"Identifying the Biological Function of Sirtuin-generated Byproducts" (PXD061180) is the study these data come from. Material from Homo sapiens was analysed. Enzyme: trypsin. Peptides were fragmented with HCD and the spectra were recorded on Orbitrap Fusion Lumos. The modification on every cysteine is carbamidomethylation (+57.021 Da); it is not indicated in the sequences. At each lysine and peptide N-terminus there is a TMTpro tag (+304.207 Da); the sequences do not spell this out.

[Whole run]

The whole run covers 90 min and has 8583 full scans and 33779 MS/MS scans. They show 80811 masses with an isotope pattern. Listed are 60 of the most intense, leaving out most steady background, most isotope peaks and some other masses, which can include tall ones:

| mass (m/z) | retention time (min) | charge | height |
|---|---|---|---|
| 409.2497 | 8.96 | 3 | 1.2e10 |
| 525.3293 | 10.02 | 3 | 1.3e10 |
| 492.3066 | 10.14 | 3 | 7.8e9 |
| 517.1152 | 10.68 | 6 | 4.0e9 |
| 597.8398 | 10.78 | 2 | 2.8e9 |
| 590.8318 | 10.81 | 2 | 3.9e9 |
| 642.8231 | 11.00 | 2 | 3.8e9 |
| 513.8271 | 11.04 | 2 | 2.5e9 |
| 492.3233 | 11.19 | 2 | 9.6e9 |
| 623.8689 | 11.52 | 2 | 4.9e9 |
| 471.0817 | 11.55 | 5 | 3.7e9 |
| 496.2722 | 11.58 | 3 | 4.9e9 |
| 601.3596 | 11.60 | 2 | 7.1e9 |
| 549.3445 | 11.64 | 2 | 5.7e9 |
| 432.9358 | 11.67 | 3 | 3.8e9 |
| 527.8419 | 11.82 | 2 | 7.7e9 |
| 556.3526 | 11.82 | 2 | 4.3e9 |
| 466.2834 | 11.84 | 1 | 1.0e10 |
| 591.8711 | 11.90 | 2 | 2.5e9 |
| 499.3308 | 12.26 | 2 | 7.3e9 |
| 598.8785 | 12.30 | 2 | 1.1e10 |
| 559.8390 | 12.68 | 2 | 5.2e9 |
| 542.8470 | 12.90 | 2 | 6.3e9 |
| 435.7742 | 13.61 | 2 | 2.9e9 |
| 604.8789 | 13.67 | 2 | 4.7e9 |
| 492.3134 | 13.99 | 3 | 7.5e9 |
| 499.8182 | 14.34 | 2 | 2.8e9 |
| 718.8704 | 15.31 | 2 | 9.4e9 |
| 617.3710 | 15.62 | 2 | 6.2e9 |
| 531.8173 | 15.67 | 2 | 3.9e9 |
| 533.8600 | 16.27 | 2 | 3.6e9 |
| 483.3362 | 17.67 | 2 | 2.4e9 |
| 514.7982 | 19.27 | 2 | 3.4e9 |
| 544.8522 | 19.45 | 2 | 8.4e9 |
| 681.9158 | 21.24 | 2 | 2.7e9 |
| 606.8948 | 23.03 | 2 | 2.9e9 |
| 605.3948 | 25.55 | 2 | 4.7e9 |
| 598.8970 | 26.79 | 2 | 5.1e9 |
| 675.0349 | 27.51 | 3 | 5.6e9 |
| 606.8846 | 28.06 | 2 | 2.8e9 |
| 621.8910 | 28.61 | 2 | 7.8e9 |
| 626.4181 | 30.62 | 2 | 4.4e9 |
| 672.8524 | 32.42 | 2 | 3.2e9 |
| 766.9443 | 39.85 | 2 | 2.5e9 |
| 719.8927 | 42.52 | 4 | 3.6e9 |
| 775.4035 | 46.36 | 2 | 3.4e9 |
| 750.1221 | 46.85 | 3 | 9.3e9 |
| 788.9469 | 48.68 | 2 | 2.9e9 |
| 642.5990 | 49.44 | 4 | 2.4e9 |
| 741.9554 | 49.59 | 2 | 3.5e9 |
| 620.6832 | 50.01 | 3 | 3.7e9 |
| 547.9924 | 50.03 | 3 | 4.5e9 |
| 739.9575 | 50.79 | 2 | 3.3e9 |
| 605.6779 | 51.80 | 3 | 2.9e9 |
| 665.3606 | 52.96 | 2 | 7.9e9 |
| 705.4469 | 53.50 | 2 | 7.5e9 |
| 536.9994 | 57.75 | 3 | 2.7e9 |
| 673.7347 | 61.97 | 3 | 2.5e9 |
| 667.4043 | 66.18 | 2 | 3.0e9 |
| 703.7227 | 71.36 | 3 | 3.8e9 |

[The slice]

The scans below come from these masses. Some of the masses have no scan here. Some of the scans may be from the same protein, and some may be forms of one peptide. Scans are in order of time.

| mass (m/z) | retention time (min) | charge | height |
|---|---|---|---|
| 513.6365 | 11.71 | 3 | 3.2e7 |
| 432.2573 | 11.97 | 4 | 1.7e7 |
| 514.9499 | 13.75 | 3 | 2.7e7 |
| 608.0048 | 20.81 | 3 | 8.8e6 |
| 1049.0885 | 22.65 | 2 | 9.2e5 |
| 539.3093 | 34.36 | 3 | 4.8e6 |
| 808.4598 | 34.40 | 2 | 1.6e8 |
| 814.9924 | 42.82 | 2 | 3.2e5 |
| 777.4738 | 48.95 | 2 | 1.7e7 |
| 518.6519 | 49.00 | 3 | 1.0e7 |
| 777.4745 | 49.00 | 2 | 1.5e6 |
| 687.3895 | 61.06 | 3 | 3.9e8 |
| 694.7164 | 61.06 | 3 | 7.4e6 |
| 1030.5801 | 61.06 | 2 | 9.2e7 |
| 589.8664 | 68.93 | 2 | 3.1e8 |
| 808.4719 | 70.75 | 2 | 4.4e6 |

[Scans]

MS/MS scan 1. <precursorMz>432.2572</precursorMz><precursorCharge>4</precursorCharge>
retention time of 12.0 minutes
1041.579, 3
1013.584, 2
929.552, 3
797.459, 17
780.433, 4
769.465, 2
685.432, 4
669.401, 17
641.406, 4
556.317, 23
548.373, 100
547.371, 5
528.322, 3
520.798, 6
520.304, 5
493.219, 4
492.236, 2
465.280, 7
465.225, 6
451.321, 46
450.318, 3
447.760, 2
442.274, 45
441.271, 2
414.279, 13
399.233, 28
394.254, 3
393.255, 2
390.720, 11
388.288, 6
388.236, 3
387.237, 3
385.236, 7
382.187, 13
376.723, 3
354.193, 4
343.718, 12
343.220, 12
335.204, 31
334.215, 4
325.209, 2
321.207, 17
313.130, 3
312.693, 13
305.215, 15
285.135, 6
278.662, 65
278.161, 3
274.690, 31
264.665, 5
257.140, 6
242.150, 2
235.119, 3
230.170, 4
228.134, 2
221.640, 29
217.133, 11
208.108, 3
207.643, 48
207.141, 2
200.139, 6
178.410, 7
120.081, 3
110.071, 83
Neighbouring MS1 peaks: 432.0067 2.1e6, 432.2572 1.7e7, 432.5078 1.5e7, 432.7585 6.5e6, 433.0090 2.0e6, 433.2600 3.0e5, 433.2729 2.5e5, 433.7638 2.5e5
Suggested sequence: HNLQPFHPK
P(correct): 99%
Source protein: Rap guanine nucleotide exchange factor 6 (RAPGEF6, Q8TEU7)
Matched peaks: Imm-H (110.071), Imm-F (120.081), internal NL-CO (200.139), b1++ (221.640), internal NL (228.134), internal HP (235.119), internal LQ (242.150), internal FH-CO (257.140), y2++ (274.690), b2++ (278.662), internal FH (285.135), tag ion (305.215), b3++ (335.204), y3++ (343.220), internal PFH (382.187), b4-NH3++ (390.720), b4++ (399.233), a1 (414.279), b1 (442.274), b5++ (447.760), y1 (451.321), y5++ (465.280), y6-NH3++ (520.798), a2 (528.322), y2 (548.373), b2 (556.317), a3 (641.406), b3 (669.401), y3 (685.432), a4 (769.465), b4-NH3 (780.433), b4 (797.459), y5 (929.552), a6 (1013.584), b6 (1041.579)

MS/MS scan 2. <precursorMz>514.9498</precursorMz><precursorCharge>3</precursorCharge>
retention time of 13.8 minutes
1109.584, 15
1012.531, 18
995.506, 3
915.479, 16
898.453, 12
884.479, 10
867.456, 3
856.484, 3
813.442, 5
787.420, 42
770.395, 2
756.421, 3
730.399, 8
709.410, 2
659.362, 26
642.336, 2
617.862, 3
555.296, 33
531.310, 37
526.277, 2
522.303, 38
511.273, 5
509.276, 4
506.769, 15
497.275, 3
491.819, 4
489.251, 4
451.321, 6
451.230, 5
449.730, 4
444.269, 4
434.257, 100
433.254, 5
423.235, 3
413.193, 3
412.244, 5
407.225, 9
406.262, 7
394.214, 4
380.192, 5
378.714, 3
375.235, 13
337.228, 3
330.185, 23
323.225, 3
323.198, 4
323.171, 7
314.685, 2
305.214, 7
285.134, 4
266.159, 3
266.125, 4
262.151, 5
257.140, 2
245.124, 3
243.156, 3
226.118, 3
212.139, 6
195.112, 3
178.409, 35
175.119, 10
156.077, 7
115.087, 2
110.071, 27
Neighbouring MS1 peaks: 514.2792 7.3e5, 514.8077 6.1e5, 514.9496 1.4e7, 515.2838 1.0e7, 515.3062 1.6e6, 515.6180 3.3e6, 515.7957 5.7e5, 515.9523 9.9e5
Suggested sequence: EPPQGAHFLSR
P(correct): 99%
Source protein: Dihydrofolate reductase (DHFR, P00374)
Matched peaks: Imm-H (110.071), y1 (175.119), internal PP (195.112), internal PQ (226.118), y2-NH3 (245.124), internal HF-CO (257.140), y2 (262.151), internal GAH (266.125), internal HF (285.134), tag ion (305.214), internal PPQ (323.171), y5++ (330.185), y3 (375.235), internal PPQG (380.192), y7++ (394.214), a1 (406.262), internal GAHF (413.193), b1 (434.257), y8-NH3++ (449.730), internal PPQGA (451.230), y9++ (506.769), p-NH3+++ (509.276), b7++ (511.273), y4 (522.303), b2 (531.310), y10++ (555.296), y5-NH3 (642.336), y5 (659.362), y6 (730.399), b4 (756.421), y7-NH3 (770.395), y7 (787.420), b5 (813.442), a6 (856.484), b6-NH3 (867.456), b6 (884.479), y8-NH3 (898.453), y8 (915.479), y9-NH3 (995.506), y9 (1012.531), y10 (1109.584)

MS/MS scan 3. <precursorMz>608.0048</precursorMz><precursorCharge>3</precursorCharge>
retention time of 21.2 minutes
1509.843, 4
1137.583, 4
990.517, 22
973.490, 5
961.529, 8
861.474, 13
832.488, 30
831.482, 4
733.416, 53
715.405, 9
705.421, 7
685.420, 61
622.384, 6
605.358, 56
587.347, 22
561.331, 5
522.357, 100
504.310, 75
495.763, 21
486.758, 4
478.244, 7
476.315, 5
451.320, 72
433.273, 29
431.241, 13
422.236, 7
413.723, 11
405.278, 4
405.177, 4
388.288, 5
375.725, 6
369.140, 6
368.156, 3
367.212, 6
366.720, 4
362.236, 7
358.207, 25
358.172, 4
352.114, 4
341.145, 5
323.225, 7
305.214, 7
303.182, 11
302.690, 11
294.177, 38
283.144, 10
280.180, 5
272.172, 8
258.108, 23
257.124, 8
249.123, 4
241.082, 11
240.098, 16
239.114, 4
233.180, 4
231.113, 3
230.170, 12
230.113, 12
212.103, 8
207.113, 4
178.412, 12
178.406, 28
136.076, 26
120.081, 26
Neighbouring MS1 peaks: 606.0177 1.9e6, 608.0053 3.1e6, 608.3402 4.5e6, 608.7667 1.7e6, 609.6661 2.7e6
Suggested sequence: GAATQQEFYAK
P(correct): 99%
Source protein: Huntingtin-interacting protein 1-related protein (HIP1R, O75146)
Matched peaks: Imm-F (120.081), Imm-Y (136.076), internal TQ-H2O (212.103), internal TQ (230.113), internal QE-H2O (240.098), internal QQ (257.124), internal QE (258.108), tag ion (305.214), internal TQQ (358.172), b1 (362.236), internal QEF (405.177), a2 (405.278), b2 (433.273), y1 (451.320), a3 (476.315), b3 (504.310), y2 (522.357), b4-H2O (587.347), b4 (605.358), y3 (685.420), a5 (705.421), b5-H2O (715.405), b5 (733.416), y4 (832.488), b6 (861.474), y5 (961.529), b7-NH3 (973.490), b7 (990.517), b8 (1137.583)

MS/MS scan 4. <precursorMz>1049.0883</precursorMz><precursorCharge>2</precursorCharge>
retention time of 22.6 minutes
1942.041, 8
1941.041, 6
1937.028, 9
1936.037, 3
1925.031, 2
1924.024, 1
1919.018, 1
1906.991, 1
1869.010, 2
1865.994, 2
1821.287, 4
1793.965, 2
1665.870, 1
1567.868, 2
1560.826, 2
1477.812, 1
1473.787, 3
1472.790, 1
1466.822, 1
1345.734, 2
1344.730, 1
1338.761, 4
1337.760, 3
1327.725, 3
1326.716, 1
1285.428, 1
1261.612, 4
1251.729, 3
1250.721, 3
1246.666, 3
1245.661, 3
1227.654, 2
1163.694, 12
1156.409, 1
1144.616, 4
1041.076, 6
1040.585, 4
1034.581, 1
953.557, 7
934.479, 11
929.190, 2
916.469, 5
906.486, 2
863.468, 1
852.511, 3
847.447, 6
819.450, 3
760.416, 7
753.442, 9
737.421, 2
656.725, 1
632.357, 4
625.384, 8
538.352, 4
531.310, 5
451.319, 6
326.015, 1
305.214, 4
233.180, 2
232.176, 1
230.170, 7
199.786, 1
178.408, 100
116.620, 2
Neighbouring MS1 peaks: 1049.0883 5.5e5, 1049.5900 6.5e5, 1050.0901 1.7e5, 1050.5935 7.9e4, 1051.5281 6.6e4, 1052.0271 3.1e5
Suggested sequence: PETQSSPITVQSSK
P(correct): 99%
Source protein: Integrator complex subunit 12 (INTS12, Q96CB8)
Matched peaks: tag ion (305.214), y1 (451.319), b2 (531.310), y2 (538.352), y3 (625.384), b3 (632.357), y4 (753.442), b4 (760.416), a5 (819.450), b5 (847.447), y5 (852.511), a6 (906.486), b6-H2O (916.469), b6 (934.479), y6 (953.557), b8 (1144.616), y8 (1163.694), b9-H2O (1227.654), b9 (1245.661), b9 iso1 (1246.666), y9 (1250.721), y9 iso1 (1251.729), b10-H2O (1326.716), y10 (1337.760), b10 (1344.730), b11 (1472.790)

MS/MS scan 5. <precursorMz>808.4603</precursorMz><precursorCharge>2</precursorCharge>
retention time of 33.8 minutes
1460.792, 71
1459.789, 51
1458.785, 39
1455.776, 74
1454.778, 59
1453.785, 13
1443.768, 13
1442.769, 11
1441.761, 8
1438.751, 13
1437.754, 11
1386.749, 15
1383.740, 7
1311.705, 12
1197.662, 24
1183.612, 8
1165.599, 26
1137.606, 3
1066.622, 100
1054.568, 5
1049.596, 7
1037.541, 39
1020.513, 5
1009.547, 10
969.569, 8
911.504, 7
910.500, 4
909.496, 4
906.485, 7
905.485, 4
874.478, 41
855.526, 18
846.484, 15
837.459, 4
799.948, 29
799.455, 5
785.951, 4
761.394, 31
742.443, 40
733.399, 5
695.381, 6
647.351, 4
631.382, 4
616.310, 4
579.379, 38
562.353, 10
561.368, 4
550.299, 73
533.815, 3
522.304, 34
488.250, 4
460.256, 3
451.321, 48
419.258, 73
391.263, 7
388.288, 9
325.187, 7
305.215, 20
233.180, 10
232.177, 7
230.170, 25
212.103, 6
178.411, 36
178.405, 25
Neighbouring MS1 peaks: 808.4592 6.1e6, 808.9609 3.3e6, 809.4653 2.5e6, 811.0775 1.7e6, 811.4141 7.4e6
Suggested sequence: NMPNLYQK
P(correct): 99%
Source protein: Stress-induced-phosphoprotein 1 (STIP1, P31948)
Matched peaks: internal PN (212.103), tag ion (305.215), internal PNL (325.187), a1 (391.263), b1 (419.258), y1 (451.321), internal PNLY (488.250), a2 (522.304), y6++ (533.815), b2 (550.299), y2-H2O (561.368), y2-NH3 (562.353), y2 (579.379), internal PNLYQ (616.310), b3 (647.351), a4 (733.399), y3 (742.443), b4 (761.394), p-H2O++ (799.455), p-NH3++ (799.948), a5 (846.484), y4 (855.526), b5 (874.478), y5 (969.569), a6 (1009.547), b6-NH3 (1020.513), b6 (1037.541), y6-NH3 (1049.596), y6 (1066.622), a7 (1137.606), b7 (1165.599), y7 (1197.662)

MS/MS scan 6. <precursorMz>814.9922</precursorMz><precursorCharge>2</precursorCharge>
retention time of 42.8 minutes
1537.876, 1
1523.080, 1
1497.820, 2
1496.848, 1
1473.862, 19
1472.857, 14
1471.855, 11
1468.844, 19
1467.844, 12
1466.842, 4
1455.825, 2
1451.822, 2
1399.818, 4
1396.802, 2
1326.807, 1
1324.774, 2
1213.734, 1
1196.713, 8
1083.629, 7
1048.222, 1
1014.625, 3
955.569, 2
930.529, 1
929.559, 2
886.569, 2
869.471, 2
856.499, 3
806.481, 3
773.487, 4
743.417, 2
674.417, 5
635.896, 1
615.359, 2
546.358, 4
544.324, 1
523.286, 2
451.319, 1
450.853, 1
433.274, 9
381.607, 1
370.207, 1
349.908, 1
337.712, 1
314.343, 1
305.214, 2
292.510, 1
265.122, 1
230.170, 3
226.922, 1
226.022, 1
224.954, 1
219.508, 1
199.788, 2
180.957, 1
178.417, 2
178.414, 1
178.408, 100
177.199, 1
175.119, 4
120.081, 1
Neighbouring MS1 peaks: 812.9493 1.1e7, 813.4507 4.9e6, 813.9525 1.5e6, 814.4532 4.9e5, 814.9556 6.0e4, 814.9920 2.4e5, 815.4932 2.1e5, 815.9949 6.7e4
Suggested sequence: QIQVLQAQLQR
P(correct): 99%
Source protein: Sarcolemmal membrane-associated protein (SLMAP, Q14BN4)
Matched peaks: y1 (175.119), tag ion (305.214), internal QLQ (370.207), b1 (433.274), y4 (544.324), b2 (546.358), y5 (615.359), b3 (674.417), y6 (743.417), b4 (773.487), p-NH3++ (806.481), y7 (856.499), b5 (886.569), y8 (955.569), b6 (1014.625), y9 (1083.629), y10 (1196.713), b8 (1213.734), b9 (1326.807)

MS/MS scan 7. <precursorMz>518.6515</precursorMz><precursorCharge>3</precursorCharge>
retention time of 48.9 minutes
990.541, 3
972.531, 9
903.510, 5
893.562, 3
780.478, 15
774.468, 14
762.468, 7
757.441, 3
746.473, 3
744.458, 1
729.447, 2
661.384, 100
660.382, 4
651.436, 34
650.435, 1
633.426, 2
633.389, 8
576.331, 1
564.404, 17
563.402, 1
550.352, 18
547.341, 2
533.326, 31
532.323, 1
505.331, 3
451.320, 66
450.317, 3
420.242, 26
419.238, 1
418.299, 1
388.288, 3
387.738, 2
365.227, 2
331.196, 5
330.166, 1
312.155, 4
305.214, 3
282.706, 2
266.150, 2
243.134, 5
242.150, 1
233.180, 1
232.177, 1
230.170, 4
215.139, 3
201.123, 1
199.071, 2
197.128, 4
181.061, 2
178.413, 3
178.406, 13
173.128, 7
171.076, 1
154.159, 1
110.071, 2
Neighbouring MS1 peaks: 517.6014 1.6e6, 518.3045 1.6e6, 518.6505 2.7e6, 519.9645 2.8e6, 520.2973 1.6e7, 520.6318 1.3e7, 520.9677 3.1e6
Suggested sequence: DLQIESLK
P(correct): 99%
Source protein: Huntingtin-interacting protein 1-related protein (HIP1R, O75146)
Matched peaks: internal SL-CO (173.128), internal SL (201.123), internal IE-CO (215.139), internal LQ (242.150), internal IE (243.134), y2++ (282.706), tag ion (305.214), internal IES-H2O (312.155), internal IES (330.166), b1 (420.242), y1 (451.320), a2 (505.331), b2 (533.326), y2 (564.404), a3 (633.389), y3-H2O (633.426), y3 (651.436), b3 (661.384), a4 (746.473), b4-NH3 (757.441), y4-H2O (762.468), b4 (774.468), y4 (780.478), y5 (893.562), b5 (903.510), b6-H2O (972.531), b6 (990.541)

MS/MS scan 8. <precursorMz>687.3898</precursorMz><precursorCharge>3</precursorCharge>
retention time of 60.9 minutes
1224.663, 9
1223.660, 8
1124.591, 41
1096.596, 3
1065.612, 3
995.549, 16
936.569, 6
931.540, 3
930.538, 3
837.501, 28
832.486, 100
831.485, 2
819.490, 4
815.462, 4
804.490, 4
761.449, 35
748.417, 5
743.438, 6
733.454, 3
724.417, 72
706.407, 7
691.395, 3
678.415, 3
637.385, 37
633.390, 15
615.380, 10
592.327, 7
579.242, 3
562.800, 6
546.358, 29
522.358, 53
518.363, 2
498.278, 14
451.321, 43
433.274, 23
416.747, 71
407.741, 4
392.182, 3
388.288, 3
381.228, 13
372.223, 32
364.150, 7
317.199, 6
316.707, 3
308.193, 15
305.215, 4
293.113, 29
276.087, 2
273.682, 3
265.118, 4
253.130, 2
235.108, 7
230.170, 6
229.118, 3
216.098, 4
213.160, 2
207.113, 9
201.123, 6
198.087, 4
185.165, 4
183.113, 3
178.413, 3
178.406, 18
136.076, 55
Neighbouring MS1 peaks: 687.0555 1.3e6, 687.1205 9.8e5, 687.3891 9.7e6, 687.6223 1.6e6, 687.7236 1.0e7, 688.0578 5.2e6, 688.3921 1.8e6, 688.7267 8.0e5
Suggested sequence: QISQAYEVLSDAK
P(correct): 99%
Source protein: DnaJ homolog subfamily A member 1 (DNAJA1, P31689)
Matched peaks: Imm-Y (136.076), internal IS-H2O (183.113), internal VL-CO (185.165), internal SQ-H2O (198.087), internal IS (201.123), internal AY-CO (207.113), internal VL (213.160), internal SQ (216.098), internal EV (229.118), internal AY (235.108), internal YE-CO (265.118), internal YE (293.113), tag ion (305.215), internal AYE (364.150), internal YEV (392.182), b1 (433.274), y1 (451.321), a2 (518.363), y2 (522.358), b2 (546.358), b3-H2O (615.380), b3 (633.390), y3 (637.385), y4-H2O (706.407), y4 (724.417), a4 (733.454), b4-H2O (743.438), b4 (761.449), a5 (804.490), b5-NH3 (815.462), y5-H2O (819.490), b5 (832.486), y5 (837.501), y6 (936.569), b6 (995.549), y7 (1065.612), a7 (1096.596), b7 (1124.591), b8 (1223.660), b8 iso1 (1224.663)

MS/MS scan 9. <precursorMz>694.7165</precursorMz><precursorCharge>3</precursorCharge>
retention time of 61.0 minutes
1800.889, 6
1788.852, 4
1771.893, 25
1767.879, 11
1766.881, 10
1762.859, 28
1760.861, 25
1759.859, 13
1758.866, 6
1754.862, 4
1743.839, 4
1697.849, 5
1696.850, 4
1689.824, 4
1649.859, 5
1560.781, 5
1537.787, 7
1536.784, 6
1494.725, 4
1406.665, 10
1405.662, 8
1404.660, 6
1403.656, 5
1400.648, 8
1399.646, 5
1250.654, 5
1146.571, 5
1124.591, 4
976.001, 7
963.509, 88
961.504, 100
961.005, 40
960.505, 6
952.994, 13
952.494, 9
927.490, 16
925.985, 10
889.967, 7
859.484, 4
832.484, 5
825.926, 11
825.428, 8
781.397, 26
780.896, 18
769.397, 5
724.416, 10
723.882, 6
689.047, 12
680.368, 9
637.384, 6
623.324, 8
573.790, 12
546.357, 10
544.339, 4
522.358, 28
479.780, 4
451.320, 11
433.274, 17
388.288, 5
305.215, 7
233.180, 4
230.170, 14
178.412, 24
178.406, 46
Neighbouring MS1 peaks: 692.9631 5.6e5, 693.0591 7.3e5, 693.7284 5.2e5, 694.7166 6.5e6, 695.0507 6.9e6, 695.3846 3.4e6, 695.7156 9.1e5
Suggested sequence: unidentified

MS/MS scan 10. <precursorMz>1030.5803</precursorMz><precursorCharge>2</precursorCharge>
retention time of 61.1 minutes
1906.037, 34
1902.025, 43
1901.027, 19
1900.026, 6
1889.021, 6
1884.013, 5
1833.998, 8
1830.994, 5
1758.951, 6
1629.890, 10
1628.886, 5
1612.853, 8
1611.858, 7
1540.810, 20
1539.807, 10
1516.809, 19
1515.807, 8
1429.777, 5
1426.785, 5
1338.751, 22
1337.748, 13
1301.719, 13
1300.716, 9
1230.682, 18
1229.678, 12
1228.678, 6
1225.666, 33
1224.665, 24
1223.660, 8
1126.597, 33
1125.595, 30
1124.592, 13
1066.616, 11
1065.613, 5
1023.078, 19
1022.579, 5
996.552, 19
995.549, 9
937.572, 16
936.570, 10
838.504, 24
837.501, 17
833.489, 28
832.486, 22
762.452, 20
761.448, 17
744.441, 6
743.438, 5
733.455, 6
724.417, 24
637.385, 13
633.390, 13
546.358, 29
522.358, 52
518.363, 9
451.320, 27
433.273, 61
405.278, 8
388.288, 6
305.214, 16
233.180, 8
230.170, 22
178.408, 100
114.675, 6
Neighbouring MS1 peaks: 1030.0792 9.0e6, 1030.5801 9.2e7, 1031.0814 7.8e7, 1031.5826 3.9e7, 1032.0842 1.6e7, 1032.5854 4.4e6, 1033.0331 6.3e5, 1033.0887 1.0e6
The same neutral mass as scan 8, at another charge and at about the same time. Recurring here: scan 8's b8, y1, y2, y3, y4, y5, y6 and y7.
Suggested sequence: QISQAYEVLSDAK
P(correct): 99%
Source protein: DnaJ homolog subfamily A member 1 (DNAJA1, P31689)
Matched peaks: tag ion (305.214), a1 (405.278), b1 (433.273), y1 (451.320), a2 (518.363), y2 (522.358), b2 (546.358), b3 (633.390), y3 (637.385), y4 (724.417), a4 (733.455), b4-H2O (743.438), b4 (761.448), b5 (832.486), y5 (837.501), y6 (936.570), b6 (995.549), y7 (1065.613), b7 (1124.592), b8 (1223.660), y8 (1228.678)

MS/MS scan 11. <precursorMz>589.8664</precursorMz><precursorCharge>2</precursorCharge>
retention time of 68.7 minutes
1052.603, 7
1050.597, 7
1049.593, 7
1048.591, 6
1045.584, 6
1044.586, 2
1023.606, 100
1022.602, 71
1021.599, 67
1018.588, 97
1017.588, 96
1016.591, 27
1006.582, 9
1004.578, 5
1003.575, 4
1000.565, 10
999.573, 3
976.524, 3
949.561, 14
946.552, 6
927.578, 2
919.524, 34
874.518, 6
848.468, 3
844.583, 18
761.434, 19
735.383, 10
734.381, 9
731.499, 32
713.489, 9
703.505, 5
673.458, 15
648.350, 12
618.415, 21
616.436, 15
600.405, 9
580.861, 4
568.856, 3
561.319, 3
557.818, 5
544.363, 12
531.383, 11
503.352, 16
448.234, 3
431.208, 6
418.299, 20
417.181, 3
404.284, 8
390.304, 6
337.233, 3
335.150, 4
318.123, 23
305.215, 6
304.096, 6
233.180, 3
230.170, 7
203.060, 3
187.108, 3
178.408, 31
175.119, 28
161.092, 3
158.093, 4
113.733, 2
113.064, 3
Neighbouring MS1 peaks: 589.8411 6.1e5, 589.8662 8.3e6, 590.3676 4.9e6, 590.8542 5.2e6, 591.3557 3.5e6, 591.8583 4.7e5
Suggested sequence: LISLICR
P(correct): 99%
Source protein: Podocalyxin (PODXL, O00592)
Matched peaks: y1-NH3 (158.093), y1 (175.119), tag ion (305.215), y2-NH3 (318.123), y2 (335.150), a1 (390.304), b1 (418.299), y3-NH3 (431.208), y3 (448.234), b2 (531.383), y4 (561.319), p-H2O++ (580.861), b3-H2O (600.405), b3 (618.415), y5 (648.350), a4 (703.505), b4-H2O (713.489), b4 (731.499), y6 (761.434), b5 (844.583)

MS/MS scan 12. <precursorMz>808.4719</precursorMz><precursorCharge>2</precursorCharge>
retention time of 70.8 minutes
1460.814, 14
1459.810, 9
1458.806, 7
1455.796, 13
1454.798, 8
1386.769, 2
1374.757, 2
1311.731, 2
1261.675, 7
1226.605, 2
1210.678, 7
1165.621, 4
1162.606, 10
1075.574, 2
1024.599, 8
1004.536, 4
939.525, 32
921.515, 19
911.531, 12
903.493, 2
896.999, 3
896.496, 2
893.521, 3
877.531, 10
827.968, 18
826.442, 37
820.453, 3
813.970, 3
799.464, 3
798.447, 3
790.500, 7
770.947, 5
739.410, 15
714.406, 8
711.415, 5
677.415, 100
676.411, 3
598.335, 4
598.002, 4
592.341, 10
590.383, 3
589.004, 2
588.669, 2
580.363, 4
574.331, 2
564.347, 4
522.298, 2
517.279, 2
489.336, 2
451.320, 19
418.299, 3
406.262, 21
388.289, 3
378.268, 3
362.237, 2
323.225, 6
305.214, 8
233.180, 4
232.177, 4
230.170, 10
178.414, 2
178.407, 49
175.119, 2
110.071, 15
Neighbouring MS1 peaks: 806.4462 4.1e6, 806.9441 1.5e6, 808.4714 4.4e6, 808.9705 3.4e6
Suggested sequence: TWFSIPEK
P(correct): 99%
Source protein: Dihydrofolate reductase (DHFR, P00374) (or a close relative)
Matched peaks: tag ion (305.214), a1 (378.268), b1 (406.262), y1 (451.320), a2 (564.347), b2-H2O (574.331), y2 (580.363), b2 (592.341), y3 (677.415), a3 (711.415), b3 (739.410), y4 (790.500), a4 (798.447), p-H2O++ (799.464), b4 (826.442), y5 (877.531), a5 (911.531), b5-H2O (921.515), b5 (939.525), y6 (1024.599), b7 (1165.621), y7 (1210.678)

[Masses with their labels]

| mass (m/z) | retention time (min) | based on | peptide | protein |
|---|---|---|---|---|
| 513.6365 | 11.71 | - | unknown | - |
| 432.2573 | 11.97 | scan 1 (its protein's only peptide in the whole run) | HNLQPFHPK | RAPGEF6 (rests on one peptide) |
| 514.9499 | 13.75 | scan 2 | EPPQGAHFLSR | DHFR |
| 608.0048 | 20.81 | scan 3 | GAATQQEFYAK | HIP1R |
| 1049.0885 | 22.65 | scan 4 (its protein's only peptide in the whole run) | PETQSSPITVQSSK | INTS12 (rests on one peptide) |
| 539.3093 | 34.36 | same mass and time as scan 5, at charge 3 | NMPNLYQK | STIP1 |
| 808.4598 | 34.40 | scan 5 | NMPNLYQK | STIP1 |
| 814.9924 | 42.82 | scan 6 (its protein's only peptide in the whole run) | QIQVLQAQLQR | SLMAP (rests on one peptide) |
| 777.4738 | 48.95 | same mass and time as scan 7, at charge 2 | DLQIESLK | HIP1R |
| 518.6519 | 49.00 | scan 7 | DLQIESLK | HIP1R |
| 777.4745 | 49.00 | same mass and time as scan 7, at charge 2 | DLQIESLK | HIP1R |
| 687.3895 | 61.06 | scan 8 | QISQAYEVLSDAK | DNAJA1 |
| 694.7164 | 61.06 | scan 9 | unknown | - |
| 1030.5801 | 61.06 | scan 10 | QISQAYEVLSDAK | DNAJA1 |
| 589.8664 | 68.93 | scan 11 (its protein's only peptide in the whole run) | LISLICR | PODXL (rests on one peptide) |
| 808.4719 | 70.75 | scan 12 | TWFSIPEK | DHFR (or a close relative) |

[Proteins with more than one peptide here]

- Scans 2 and 12: 2 peptides of Dihydrofolate reductase (DHFR, P00374). These scans cover residues 57-64 and 82-92 of its 187 residues. 1 of the peptides could also come from a close relative.
- Scans 3 and 7: 2 peptides of Huntingtin-interacting protein 1-related protein (HIP1R, O75146). These scans cover residues 353-360 and 854-864 of its 1068 residues.